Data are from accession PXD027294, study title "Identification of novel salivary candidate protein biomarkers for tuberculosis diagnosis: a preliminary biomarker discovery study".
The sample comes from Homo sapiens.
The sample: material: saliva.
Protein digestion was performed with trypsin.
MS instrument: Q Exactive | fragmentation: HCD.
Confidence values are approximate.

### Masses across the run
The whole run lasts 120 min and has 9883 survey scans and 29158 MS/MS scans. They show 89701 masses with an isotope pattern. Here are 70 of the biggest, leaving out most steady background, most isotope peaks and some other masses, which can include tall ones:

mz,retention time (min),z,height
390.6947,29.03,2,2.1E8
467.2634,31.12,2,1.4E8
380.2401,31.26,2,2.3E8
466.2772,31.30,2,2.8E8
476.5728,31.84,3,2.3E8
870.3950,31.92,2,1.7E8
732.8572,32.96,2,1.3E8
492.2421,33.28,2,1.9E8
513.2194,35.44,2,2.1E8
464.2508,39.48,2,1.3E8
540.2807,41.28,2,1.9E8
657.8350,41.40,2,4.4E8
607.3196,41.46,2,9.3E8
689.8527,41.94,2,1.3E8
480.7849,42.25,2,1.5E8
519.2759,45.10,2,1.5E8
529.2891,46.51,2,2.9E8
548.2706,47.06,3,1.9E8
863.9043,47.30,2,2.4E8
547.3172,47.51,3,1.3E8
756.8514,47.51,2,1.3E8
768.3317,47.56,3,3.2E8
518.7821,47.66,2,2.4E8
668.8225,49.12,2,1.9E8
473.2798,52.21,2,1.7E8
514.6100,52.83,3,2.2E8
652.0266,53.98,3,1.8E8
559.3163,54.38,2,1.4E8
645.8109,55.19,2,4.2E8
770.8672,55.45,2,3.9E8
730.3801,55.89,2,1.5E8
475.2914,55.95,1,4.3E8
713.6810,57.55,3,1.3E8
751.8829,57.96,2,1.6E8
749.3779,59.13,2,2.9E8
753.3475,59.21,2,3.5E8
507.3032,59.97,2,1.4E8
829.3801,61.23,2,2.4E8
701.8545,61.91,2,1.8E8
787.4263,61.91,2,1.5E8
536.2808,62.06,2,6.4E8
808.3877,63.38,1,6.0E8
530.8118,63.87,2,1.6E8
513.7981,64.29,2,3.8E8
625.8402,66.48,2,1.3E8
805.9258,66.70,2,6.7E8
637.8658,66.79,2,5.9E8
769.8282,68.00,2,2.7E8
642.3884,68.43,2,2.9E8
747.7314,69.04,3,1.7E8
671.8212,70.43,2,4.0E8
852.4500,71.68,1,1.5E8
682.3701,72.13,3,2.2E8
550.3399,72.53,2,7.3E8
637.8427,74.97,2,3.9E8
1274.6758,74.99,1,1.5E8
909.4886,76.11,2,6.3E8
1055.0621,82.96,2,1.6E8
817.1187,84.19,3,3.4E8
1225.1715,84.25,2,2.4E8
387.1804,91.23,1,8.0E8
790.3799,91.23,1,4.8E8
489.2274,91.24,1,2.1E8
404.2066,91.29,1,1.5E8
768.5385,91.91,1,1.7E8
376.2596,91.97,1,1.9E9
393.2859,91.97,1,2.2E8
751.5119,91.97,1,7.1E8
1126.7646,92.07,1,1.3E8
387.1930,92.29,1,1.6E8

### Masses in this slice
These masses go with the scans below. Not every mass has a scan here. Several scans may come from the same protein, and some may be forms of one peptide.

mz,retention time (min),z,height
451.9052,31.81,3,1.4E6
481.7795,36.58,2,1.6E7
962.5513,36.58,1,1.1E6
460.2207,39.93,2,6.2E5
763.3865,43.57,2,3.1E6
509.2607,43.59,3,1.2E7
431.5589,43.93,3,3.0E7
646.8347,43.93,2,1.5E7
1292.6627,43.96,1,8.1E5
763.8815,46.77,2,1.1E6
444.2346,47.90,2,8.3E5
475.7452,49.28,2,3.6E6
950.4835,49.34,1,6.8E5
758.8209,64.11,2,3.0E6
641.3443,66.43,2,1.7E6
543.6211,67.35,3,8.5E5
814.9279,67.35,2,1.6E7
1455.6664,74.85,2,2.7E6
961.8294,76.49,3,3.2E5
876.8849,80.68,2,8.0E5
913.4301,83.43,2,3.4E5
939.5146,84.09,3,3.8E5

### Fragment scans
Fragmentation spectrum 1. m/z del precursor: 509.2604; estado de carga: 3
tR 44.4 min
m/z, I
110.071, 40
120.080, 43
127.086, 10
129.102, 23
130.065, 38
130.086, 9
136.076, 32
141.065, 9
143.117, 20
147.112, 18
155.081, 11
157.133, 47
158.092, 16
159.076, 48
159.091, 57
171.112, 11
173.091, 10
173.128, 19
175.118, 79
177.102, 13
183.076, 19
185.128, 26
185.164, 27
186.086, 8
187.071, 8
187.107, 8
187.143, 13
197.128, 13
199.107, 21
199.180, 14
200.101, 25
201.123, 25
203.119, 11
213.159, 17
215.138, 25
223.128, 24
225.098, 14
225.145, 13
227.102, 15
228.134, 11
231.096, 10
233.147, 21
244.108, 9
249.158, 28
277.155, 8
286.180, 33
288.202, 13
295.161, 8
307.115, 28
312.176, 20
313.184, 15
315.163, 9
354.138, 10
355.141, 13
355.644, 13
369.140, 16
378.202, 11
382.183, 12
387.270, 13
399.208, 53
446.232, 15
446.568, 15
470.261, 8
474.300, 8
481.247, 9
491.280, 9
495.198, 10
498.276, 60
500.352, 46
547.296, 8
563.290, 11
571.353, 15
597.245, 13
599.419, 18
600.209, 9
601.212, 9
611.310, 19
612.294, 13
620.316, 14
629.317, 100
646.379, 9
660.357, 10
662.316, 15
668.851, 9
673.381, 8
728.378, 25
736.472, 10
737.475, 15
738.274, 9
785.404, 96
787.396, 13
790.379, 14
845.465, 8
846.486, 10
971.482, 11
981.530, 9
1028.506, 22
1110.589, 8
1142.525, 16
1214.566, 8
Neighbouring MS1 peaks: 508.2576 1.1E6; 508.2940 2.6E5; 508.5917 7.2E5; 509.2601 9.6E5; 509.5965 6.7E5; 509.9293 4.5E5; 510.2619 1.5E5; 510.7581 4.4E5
Ion assignments:
  629.317 y5
  785.404 y7
  175.118 y1
  159.091 imm W
  399.208 y3
  157.133 a2
  110.071 imm H
  185.128 b2
  728.378 y6
  1028.506 b10
  312.176 y2
  611.310 y5-H2O
  158.092 y1-NH3
  313.184 b3
  662.316 y12-H2O^2+
  612.294 y5-NH3
  382.183 y3-NH3
  971.482 y8
  315.163 y5^2+
Hits:
1) LAQANGWGVMVSHR (99%)

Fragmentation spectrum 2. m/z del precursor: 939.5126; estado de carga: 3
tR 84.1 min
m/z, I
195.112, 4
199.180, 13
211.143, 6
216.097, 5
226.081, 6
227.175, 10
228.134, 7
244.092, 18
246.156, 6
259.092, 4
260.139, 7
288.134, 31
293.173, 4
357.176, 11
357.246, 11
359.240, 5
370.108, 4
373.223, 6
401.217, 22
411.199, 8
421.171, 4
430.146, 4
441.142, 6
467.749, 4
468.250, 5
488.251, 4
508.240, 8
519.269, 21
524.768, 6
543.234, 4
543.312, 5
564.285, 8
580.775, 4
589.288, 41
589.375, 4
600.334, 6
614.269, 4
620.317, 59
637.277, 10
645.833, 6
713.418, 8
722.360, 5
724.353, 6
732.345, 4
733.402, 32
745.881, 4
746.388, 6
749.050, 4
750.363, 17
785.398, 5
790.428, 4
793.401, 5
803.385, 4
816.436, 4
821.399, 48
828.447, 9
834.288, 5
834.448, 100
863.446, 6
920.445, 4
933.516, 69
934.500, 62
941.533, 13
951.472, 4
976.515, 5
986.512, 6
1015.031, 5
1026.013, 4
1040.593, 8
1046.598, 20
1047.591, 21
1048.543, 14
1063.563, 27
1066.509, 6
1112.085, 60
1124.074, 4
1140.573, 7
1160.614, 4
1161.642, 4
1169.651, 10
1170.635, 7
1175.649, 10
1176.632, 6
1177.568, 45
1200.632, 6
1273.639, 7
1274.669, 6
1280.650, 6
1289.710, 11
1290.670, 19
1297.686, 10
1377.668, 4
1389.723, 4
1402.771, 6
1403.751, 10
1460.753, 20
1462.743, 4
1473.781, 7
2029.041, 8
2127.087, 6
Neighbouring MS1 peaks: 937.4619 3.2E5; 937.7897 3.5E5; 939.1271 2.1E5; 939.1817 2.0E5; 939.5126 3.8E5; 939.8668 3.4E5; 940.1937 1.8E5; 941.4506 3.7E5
Ion assignments: no ion series assigned
Hits: none found

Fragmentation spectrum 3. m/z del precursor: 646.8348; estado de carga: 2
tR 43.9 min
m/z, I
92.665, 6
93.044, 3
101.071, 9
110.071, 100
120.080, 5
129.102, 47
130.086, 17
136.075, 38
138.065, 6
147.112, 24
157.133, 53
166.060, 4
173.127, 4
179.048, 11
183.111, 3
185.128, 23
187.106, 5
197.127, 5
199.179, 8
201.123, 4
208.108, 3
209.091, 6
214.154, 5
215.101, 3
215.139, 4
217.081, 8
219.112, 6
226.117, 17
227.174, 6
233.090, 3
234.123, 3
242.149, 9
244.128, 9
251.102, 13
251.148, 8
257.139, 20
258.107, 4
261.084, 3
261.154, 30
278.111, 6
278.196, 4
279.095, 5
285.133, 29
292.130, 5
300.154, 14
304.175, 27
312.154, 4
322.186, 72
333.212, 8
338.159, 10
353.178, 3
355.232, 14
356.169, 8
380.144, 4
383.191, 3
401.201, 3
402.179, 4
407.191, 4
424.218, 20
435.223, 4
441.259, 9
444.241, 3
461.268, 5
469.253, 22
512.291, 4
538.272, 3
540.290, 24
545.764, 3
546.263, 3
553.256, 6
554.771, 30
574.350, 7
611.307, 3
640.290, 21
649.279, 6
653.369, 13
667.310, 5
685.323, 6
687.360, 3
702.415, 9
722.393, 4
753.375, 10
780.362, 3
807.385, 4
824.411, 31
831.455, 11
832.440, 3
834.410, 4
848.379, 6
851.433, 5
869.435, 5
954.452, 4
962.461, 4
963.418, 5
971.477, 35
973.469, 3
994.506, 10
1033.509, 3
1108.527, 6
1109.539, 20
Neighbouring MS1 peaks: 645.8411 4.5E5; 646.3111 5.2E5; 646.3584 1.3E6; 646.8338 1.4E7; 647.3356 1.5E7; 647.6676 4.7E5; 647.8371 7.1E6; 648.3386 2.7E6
Ion assignments:
  110.071 imm H
  322.186 b3
  157.133 a2
  129.102 y1-H2O
  136.075 imm Y
  971.477 y8
  824.411 y7
  261.154 y2
  554.771 y9^2+
  285.133 int HF
  304.175 b3-H2O
  147.112 y1
  540.290 b5
  185.128 b2
  469.253 b4
  640.290 y5
  257.139 int HF-CO
  424.218 y3
  130.086 y1-NH3
  653.369 b6
  753.375 y6
  441.259 a4
  244.128 y2-NH3
  356.169 int HFA
  217.081 int SE
  251.148 int LH
  553.256 y4
  278.111 int YN
  1108.527 y9
  219.112 int FA
  851.433 b8-H2O
  120.080 imm F
  435.223 b8^2+
  512.291 a5
  807.385 y7-NH3
  407.191 y3-NH3
  173.127 int IS-CO
  722.393 b7-H2O
  201.123 int IS
  954.452 y8-NH3
  380.144 int SEY
  546.263 y9-NH3^2+
  401.201 int AISE
  183.111 int IS-H2O
  611.307 y10^2+
  545.764 y9-H2O^2+
Hits:
1) ALHFAISEYNK (99%)
Looks chimeric with: ALDYEQLQSVK, 2+, precursor 647.34. Ions: b3 300.154, y3 333.212, y4 461.268, y5 574.350, y7 831.455, y9 1109.539

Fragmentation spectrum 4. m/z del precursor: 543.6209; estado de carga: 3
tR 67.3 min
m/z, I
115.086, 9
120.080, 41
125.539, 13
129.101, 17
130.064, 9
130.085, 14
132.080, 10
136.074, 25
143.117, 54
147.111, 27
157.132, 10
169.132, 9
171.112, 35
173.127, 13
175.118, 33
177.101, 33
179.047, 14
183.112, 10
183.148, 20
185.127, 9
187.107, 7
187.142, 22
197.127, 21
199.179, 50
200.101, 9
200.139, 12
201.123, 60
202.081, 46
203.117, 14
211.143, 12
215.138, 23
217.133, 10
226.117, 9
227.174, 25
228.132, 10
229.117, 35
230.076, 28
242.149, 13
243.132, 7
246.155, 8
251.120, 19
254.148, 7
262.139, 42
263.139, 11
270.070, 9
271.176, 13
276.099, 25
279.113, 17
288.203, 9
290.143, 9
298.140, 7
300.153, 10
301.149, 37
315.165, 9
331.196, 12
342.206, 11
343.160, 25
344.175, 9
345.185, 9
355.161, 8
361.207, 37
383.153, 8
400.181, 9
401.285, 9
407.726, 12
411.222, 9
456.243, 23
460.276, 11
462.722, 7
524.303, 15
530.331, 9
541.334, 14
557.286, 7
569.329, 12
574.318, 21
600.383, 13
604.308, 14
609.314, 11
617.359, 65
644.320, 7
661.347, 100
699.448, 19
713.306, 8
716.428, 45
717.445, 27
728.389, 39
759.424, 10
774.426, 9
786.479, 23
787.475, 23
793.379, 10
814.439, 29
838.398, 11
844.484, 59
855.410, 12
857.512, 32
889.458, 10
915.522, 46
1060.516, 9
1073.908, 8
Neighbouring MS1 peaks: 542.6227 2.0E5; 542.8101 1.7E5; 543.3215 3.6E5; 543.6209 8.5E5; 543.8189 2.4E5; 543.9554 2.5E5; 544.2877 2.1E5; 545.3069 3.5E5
Ion assignments:
  661.347 y6
  199.179 a2
  262.139 y2
  361.207 y3
  301.149 int SNV
  147.111 y1
  227.174 b2
  343.160 int LDN
  456.243 b4
  574.318 y5
  129.101 y1-H2O
  130.085 y1-NH3
  541.334 a5
  569.329 b5
  855.410 b8
  460.276 y4
  838.398 b8-NH3
  342.206 b3
  609.314 b6-NH3
  889.458 y8
  344.175 y3-NH3
  400.181 int DNLG
  774.426 y7
  1060.516 y10
  315.165 int LSN
  644.320 y12^2+
  557.286 y5-NH3
Hits:
1) LLDNLGNDLSNVVDK (99%)

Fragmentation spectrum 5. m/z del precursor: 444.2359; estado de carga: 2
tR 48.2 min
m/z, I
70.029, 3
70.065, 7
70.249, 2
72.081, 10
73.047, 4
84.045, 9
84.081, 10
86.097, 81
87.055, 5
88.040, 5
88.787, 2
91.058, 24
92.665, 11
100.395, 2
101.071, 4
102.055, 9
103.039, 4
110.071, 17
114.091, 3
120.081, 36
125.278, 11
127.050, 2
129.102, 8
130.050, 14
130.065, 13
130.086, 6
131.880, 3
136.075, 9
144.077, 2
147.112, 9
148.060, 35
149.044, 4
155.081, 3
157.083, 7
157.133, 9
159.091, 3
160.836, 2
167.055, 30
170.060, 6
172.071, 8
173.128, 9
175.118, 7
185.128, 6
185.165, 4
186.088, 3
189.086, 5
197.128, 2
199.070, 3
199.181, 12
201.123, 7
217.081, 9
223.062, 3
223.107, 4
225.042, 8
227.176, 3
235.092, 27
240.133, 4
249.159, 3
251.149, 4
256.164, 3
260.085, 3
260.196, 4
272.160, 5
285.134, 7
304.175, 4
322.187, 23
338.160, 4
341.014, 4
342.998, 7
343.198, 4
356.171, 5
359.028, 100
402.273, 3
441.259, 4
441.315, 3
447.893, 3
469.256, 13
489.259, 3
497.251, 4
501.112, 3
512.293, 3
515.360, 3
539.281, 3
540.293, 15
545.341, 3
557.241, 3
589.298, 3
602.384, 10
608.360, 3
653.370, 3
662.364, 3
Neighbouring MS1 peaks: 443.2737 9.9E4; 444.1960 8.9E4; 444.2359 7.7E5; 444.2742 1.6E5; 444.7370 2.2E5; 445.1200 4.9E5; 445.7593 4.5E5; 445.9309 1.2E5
Relative to scan 3, this peptide measures about 405.20 Da lighter. Recurring here: scan 3's b2, b3, b4, b5 and b6. Moved by the same mass: that scan's y4 to 148.060 (y1 here), y5 to 235.092 (y2 here).
Ion assignments:
  86.097 imm L/I
  120.081 imm F
  148.060 y1
  235.092 y2
  322.187 b3
  110.071 imm H
  540.293 b5
  130.050 y1-H2O
  469.256 b4
  84.045 imm E-H2O
  157.133 a2
  217.081 y2-H2O
  102.055 imm E
  185.128 b2
  356.171 int HFA
  272.160 int AIS
  304.175 b3-H2O
  441.259 a4
  653.370 b6
Hits:
1) ALHFAISE (99%)

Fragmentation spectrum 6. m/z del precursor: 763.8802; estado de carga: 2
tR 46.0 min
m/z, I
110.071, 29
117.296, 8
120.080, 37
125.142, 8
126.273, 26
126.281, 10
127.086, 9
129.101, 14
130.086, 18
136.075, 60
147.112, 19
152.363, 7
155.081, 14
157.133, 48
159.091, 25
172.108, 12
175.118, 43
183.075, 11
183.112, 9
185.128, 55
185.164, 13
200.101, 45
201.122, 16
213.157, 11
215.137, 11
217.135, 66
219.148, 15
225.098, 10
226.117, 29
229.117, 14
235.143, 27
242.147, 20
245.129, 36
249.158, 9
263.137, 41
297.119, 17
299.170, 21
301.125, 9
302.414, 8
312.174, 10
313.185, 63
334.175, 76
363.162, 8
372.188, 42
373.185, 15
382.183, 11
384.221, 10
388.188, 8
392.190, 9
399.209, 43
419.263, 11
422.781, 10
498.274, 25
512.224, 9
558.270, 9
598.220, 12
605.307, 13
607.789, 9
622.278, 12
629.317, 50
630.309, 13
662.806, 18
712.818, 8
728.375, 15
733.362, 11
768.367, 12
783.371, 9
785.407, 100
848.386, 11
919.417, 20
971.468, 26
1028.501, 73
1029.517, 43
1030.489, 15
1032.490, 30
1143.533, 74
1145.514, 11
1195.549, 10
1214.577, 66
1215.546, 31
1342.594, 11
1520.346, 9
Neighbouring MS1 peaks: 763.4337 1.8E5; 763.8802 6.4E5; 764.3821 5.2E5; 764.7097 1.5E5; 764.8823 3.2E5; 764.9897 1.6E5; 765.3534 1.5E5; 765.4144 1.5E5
Relative to scan 1, this peptide measures about 0.99 Da heavier. The peaks in common include that scan's b2, b3, y1, y2, y3, y5, y6 and y7.
Ion assignments:
  785.407 y7
  1143.533 y10
  1028.501 y9
  1214.577 y11
  313.185 b3
  185.128 b2
  629.317 y5
  157.133 a2
  399.209 y3
  175.118 y1
  110.071 imm H
  159.091 imm W
  498.274 y4
  662.806 y12-H2O^2+
  728.375 y6
  768.367 y7-NH3
  382.183 y3-NH3
  312.174 y2
  384.221 b4
  301.125 int GWG
  607.789 y11^2+
Hits:
1) LAQAN(deam)GWGVMVSHR (90%)

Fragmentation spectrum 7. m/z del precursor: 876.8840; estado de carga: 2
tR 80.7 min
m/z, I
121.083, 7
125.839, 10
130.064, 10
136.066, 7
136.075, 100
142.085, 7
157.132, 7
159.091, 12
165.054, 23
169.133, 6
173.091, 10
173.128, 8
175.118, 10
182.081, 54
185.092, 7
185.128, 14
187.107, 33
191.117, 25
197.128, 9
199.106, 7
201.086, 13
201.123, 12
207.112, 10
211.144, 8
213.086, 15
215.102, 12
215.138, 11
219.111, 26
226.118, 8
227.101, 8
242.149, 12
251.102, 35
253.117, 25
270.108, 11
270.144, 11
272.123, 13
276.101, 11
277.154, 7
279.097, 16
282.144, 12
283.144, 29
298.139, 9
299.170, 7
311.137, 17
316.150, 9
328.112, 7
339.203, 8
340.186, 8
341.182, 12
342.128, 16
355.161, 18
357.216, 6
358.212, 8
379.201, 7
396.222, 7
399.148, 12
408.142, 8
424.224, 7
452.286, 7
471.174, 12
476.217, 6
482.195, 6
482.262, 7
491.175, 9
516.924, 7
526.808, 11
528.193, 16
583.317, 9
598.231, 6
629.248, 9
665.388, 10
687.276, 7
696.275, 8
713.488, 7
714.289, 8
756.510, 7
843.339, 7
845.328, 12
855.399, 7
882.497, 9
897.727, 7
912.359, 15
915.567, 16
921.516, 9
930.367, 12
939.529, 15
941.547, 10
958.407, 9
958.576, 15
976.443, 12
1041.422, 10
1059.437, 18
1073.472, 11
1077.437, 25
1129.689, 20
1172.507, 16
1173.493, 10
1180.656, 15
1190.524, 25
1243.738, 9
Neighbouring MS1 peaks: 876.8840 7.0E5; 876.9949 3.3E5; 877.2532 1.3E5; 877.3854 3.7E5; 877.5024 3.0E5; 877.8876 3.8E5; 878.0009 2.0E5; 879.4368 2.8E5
Ion assignments:
  136.075 imm Y
  182.081 y1
  187.107 a2
  253.117 y2
  1077.437 b10
  1190.524 b11
  355.161 b4-H2O
  1059.437 b10-H2O
  342.128 int PDE
  1172.507 b11-H2O
  912.359 b9-H2O
  215.102 b2
  399.148 int GPDE
  930.367 b9
  471.174 int PDEE
  270.108 int GPD
  298.139 b3-H2O
  316.150 b3
  714.289 b7
  696.275 b7-H2O
  843.339 b8
  424.224 int FLY
Hits:
1) DVTGPDEESFLYFAY (99%)

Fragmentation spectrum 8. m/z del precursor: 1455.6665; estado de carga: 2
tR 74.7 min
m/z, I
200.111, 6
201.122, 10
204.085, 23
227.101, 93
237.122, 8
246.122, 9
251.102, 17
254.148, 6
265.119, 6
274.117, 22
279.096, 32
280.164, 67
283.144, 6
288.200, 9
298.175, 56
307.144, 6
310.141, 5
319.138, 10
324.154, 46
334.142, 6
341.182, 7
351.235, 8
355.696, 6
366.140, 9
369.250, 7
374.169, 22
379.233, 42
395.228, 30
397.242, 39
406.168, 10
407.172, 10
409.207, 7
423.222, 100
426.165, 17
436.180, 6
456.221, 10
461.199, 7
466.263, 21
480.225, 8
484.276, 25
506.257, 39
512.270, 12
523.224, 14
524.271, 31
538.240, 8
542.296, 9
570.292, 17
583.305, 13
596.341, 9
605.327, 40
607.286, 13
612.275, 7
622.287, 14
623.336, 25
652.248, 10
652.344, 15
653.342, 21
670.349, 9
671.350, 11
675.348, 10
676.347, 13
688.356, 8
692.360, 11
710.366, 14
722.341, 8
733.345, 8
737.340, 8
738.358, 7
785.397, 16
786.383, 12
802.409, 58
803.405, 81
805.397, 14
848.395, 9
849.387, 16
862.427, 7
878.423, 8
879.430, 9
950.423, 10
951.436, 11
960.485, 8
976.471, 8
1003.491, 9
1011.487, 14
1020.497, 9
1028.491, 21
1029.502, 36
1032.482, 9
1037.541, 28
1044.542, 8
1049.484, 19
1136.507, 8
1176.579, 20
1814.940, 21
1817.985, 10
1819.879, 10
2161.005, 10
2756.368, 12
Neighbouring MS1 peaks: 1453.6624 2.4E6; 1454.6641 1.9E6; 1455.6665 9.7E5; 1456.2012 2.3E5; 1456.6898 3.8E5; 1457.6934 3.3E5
Ion assignments:
  803.405 y7-H2O
  605.327 y5
  506.257 y4
  692.360 y6
  1032.482 b10
Hits:
1) NSFEGSAIPEHPEFSTFNPESVHGHR isolated at M+1 (60%)

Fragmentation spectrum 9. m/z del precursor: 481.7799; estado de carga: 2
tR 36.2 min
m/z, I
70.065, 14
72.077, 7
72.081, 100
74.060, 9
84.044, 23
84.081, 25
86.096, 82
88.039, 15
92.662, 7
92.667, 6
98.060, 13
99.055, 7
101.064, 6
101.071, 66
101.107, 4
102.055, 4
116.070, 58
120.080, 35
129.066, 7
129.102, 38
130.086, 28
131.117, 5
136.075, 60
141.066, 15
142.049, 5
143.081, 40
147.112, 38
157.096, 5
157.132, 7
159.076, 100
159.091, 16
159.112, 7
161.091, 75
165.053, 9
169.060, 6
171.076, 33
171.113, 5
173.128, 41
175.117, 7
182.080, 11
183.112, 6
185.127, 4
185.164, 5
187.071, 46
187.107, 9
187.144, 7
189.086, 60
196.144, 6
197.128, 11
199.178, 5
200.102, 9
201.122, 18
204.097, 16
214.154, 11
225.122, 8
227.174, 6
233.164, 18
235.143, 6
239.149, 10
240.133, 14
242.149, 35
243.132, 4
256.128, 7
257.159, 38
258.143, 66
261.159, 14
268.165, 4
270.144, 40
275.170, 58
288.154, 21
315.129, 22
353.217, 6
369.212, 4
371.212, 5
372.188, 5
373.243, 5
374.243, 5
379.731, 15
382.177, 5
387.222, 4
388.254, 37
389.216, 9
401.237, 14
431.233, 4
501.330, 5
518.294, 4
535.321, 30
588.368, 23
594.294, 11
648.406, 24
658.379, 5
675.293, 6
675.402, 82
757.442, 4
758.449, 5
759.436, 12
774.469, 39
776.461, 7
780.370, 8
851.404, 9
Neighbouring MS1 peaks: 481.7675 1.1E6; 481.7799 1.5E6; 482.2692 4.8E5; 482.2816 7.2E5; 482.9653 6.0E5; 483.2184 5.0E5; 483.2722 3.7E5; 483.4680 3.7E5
Ion assignments:
  72.081 imm V
  86.096 imm L/I
  675.402 y6
  161.091 a2
  101.071 imm Q
  258.143 y2-NH3
  189.086 b2
  275.170 y2
  270.144 b3-H2O
  774.469 y7
  257.159 y2-H2O
  147.112 y1
  129.102 y1-H2O
  388.254 y3
  171.076 b2-H2O
  130.086 y1-NH3
  84.081 imm K-NH3
  588.368 y5
  84.044 imm Q-NH3
  288.154 b3
  401.237 int SSLL
  74.060 imm T
  658.379 y6-NH3
  101.107 imm K
  387.222 int VSSL
  757.442 y7-NH3
Hits:
1) STVSSLLQK (99%)
Looks chimeric with: DAQIFIQK, 2+, precursor 481.77. Ions: b2 187.071, b3 315.129, y4 535.321, y5 648.406, y6 776.461

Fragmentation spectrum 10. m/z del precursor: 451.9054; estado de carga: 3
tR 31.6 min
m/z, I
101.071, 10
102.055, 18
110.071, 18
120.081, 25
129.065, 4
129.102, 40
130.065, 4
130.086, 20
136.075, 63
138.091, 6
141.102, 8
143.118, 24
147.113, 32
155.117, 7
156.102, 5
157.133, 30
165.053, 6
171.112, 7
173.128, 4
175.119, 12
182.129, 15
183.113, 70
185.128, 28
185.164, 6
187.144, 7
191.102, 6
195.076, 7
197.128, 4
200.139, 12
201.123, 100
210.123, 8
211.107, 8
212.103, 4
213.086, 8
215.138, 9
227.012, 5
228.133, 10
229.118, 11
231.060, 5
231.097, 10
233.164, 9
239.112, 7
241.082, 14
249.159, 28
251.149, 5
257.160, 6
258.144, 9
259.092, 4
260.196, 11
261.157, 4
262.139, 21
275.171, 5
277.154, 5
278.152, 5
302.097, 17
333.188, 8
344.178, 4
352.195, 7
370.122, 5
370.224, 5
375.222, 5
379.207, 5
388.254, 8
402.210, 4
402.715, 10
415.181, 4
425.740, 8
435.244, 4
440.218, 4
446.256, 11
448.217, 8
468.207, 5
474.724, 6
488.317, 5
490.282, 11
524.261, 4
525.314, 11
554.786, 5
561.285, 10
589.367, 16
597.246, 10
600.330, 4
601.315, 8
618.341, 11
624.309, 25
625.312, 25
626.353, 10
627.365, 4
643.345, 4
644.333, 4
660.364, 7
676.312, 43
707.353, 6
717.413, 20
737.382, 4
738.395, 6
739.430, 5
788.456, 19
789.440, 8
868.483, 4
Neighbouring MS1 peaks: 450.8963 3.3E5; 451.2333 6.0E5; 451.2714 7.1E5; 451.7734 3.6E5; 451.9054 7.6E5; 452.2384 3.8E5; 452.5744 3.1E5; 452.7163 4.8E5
Ion assignments:
  129.102 y1-H2O
  147.113 y1
  130.086 y1-NH3
  110.071 imm H
  102.055 imm E
  200.139 a2
  525.314 y4
  101.071 a1
  626.353 y5
  228.133 b2
  597.246 b5-H2O
  258.144 y2-NH3
  388.254 y3
  210.123 b2-H2O
  425.740 y7-H2O^2+
  211.107 b2-NH3
  138.091 y2^2+
  257.160 y2-H2O
  474.724 b8-H2O^2+
  468.207 b4-H2O
  370.224 y6^2+
  275.171 y2
  554.786 y9-H2O^2+
  868.483 y7
Hits:
1) QVEEELTHLQK (99%)

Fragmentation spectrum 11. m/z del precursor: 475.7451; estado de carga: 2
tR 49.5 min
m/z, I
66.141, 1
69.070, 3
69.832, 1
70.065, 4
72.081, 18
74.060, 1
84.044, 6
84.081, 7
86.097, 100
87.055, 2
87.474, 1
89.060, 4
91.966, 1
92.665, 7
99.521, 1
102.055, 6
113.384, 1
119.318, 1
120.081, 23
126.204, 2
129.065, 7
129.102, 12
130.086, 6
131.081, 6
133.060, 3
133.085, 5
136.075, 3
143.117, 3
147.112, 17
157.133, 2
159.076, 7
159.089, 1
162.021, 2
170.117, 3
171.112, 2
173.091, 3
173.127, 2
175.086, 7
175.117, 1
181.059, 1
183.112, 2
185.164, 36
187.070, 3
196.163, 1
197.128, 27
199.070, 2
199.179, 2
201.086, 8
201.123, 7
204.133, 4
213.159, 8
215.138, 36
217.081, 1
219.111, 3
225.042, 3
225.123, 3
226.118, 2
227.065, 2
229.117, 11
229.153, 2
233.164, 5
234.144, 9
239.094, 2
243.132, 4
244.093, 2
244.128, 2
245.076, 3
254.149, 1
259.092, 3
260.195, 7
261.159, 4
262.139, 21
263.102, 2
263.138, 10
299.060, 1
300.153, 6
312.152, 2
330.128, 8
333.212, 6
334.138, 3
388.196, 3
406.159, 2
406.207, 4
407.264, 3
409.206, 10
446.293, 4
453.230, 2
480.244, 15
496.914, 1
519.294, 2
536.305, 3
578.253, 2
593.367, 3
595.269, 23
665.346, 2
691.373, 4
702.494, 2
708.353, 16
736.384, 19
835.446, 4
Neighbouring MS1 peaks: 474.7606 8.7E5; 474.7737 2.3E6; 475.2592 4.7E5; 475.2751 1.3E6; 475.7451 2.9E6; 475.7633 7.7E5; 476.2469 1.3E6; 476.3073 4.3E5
Ion assignments:
  86.097 imm L/I
  215.138 a2
  595.269 y5
  120.081 imm F
  262.139 y2
  147.112 y1
  708.353 y6
  480.244 y4
  129.102 y1-H2O
  229.117 int LD
  409.206 y3
  201.123 int LD-CO
  84.081 imm K-NH3
  159.076 int DA-CO
  130.086 y1-NH3
  102.055 a1
  84.044 imm E-H2O
  300.153 int LDA
  243.132 b2
  334.138 int DAF
  187.070 int DA
  225.123 b2-H2O
  219.111 int AF
  244.128 y2-H2O
  453.230 b4-H2O
  263.102 int FD
Hits:
1) EILDAFDK (99%)
Looks chimeric with: IVAEEFLK, 2+, precursor 474.77. Ions: b2 213.159, y2 260.195, y3 407.264, y4 536.305, y5 665.346, y6 736.384

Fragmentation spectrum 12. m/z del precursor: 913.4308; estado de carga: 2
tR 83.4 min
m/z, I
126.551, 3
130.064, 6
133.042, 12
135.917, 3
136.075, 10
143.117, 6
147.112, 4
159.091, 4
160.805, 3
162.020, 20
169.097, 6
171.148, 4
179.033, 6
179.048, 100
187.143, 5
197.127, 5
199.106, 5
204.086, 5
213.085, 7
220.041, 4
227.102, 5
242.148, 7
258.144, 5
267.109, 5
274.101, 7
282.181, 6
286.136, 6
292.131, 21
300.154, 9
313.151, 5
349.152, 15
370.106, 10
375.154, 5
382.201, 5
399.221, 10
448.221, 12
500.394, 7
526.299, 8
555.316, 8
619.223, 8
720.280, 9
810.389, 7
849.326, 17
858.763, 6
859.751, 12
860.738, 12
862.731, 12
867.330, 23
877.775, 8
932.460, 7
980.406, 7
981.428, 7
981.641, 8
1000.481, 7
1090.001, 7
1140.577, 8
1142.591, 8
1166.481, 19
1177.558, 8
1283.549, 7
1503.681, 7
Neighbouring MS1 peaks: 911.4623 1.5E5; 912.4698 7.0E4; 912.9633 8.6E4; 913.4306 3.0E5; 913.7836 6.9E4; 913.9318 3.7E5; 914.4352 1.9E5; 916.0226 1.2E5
Ion assignments:
  179.048 y1
  867.330 b8
  292.131 y2
  1166.481 b11
  849.326 b8-H2O
  349.152 y3
  133.042 imm C(cam)
  448.221 y4
  399.221 int ADLV
  300.154 int IAD
  619.223 b6
  274.101 b3
  980.406 b9
  375.154 b4
Hits:
1) SGETEDTFIADLVVGLC(cam) (99%)

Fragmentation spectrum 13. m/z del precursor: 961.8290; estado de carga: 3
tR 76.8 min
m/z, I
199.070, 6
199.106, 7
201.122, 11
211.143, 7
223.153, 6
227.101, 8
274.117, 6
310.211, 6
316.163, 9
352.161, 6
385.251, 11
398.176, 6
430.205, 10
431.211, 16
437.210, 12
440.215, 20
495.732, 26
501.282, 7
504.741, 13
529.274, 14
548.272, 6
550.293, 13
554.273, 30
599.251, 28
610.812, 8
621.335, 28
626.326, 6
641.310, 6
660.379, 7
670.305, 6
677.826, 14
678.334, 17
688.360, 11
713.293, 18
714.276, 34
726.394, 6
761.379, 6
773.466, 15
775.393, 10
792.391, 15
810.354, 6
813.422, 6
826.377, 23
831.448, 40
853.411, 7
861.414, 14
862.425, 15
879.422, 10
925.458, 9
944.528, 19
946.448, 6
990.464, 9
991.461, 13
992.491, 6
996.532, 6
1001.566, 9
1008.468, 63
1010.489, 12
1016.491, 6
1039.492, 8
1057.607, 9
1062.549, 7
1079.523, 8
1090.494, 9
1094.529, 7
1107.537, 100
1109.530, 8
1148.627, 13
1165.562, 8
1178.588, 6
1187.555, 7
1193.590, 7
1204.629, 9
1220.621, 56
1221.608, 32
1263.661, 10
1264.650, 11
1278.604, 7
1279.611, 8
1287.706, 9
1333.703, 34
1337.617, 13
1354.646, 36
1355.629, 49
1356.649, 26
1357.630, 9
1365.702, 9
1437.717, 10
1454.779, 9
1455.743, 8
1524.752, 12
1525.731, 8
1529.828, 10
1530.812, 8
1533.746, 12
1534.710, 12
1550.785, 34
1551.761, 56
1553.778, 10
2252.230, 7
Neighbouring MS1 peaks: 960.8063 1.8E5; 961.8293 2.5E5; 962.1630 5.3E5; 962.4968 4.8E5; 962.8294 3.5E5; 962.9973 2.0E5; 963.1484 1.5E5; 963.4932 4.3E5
Ion assignments:
  1107.537 b11
  1008.468 b10
  1220.621 b12
  1354.646 y14
  1333.703 b13
  554.273 b11^2+
  599.251 y7
  621.335 b6
  495.732 b10-H2O^2+
  826.377 y9
  440.215 b9^2+
  713.293 y8
  678.334 y14^2+ isotope
  431.211 b9-H2O^2+
  792.391 b8
  862.425 b9-H2O isotope
  861.414 b9-H2O
  529.274 int PAFNV
  677.826 y14^2+
  1337.617 y14-NH3
  550.293 b5
  504.741 b10^2+
  437.210 b4
  1533.746 y16-NH3
  430.205 int PAFN
  879.422 b9
  1529.828 b15
  316.163 int PAF
  990.464 b10-H2O
  1039.492 y11
  610.812 b12^2+
  211.143 int LP
  398.176 y4
  310.211 int LPV
  223.153 a2
  626.326 int PVPAFN
Hits:
1) HIADLAGNSEVILPVPAFNVINGGSHAGN (99%)

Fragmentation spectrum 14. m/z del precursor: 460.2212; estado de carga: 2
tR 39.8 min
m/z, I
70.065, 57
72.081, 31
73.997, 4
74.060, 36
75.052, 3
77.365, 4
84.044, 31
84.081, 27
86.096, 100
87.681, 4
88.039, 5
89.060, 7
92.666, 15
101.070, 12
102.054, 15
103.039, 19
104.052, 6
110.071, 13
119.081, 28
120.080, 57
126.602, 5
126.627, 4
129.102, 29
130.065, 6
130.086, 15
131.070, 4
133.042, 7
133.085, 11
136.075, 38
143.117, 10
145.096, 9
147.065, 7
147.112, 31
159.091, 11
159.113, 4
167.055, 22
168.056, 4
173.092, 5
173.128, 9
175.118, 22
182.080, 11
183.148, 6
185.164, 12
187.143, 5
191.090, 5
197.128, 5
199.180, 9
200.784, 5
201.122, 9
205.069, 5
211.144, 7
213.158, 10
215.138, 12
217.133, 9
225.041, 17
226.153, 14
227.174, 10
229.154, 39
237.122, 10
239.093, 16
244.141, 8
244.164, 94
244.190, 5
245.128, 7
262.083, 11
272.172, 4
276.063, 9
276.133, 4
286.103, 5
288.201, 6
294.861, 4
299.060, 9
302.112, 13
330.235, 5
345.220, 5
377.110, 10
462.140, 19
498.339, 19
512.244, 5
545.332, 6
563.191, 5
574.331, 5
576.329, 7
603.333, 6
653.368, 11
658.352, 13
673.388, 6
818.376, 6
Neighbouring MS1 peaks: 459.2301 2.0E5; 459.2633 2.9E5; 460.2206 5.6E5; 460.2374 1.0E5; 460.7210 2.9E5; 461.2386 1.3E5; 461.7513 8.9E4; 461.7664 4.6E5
Ion assignments:
  86.096 imm L/I
  244.164 y2
  70.065 imm P
  74.060 a1
  147.112 y1
  129.102 y1-H2O
  84.081 imm K-NH3
  462.140 int C(cam)DW
  130.086 y1-NH3
  226.153 y2-H2O
  658.352 y5
  159.091 imm W
  262.083 b2
  377.110 b3
  133.042 imm C(cam)
  818.376 y6
  563.191 b4
  512.244 int DWLP
  88.039 imm D
Hits:
1) TC(cam)DWLPK (98%)

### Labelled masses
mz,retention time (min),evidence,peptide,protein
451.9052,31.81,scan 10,QVEEELTHLQK,TPM4
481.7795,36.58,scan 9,STVSSLLQK,BPIFA2
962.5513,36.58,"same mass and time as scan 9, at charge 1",STVSSLLQK,BPIFA2
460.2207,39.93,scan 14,TC(cam)DWLPK,PSAP
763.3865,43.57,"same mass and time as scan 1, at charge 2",LAQANGWGVMVSHR,ENO1
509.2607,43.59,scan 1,LAQANGWGVMVSHR,ENO1
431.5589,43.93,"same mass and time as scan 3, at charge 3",ALHFAISEYNK,CST4 (or a close relative)
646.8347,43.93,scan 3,ALHFAISEYNK,CST4 (or a close relative)
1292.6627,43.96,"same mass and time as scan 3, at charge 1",ALHFAISEYNK,CST4 (or a close relative)
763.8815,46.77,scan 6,LAQAN(deam)GWGVMVSHR,ENO1
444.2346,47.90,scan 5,ALHFAISE,CST4 (or a close relative)
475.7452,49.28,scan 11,EILDAFDK,PSAP
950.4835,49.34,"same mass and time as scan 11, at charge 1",EILDAFDK,PSAP
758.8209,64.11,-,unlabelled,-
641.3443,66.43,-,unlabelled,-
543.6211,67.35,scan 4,LLDNLGNDLSNVVDK,BPIFA2
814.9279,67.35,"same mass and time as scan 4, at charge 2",LLDNLGNDLSNVVDK,BPIFA2
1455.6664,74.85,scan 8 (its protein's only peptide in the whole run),NSFEGSAIPEHPEFSTFNPESVHGHR isolated at M+1 (uncertain),"FAT1, if the peptide is right (rests on one peptide)"
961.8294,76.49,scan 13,HIADLAGNSEVILPVPAFNVINGGSHAGN,ENO1
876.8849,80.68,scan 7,DVTGPDEESFLYFAY,GGCT
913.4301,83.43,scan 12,SGETEDTFIADLVVGLC(cam),ENO1 (or a close relative)
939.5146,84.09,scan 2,unlabelled,-

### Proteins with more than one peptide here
- Scans 1, 6, 12 and 13: 3 peptides of Alpha-enolase (ENO1, P06733). These scans cover residues 133-161 and 359-389 of its 434 residues. 1 of the peptides could also come from a close relative.
- Scans 3 and 5: 2 peptides of Cystatin-S (CST4, P01036). These scans cover residues 47-57 of its 141 residues. Each could also come from a close relative.
- Scans 4 and 9: 2 peptides of BPI fold-containing family A member 2 (BPIFA2, Q96DR5). These scans cover residues 21-35 and 206-214 of its 249 residues.
- Scans 11 and 14: 2 peptides of Prosaposin (PSAP, P07602). These scans cover residues 93-99 and 337-344 of its 524 residues.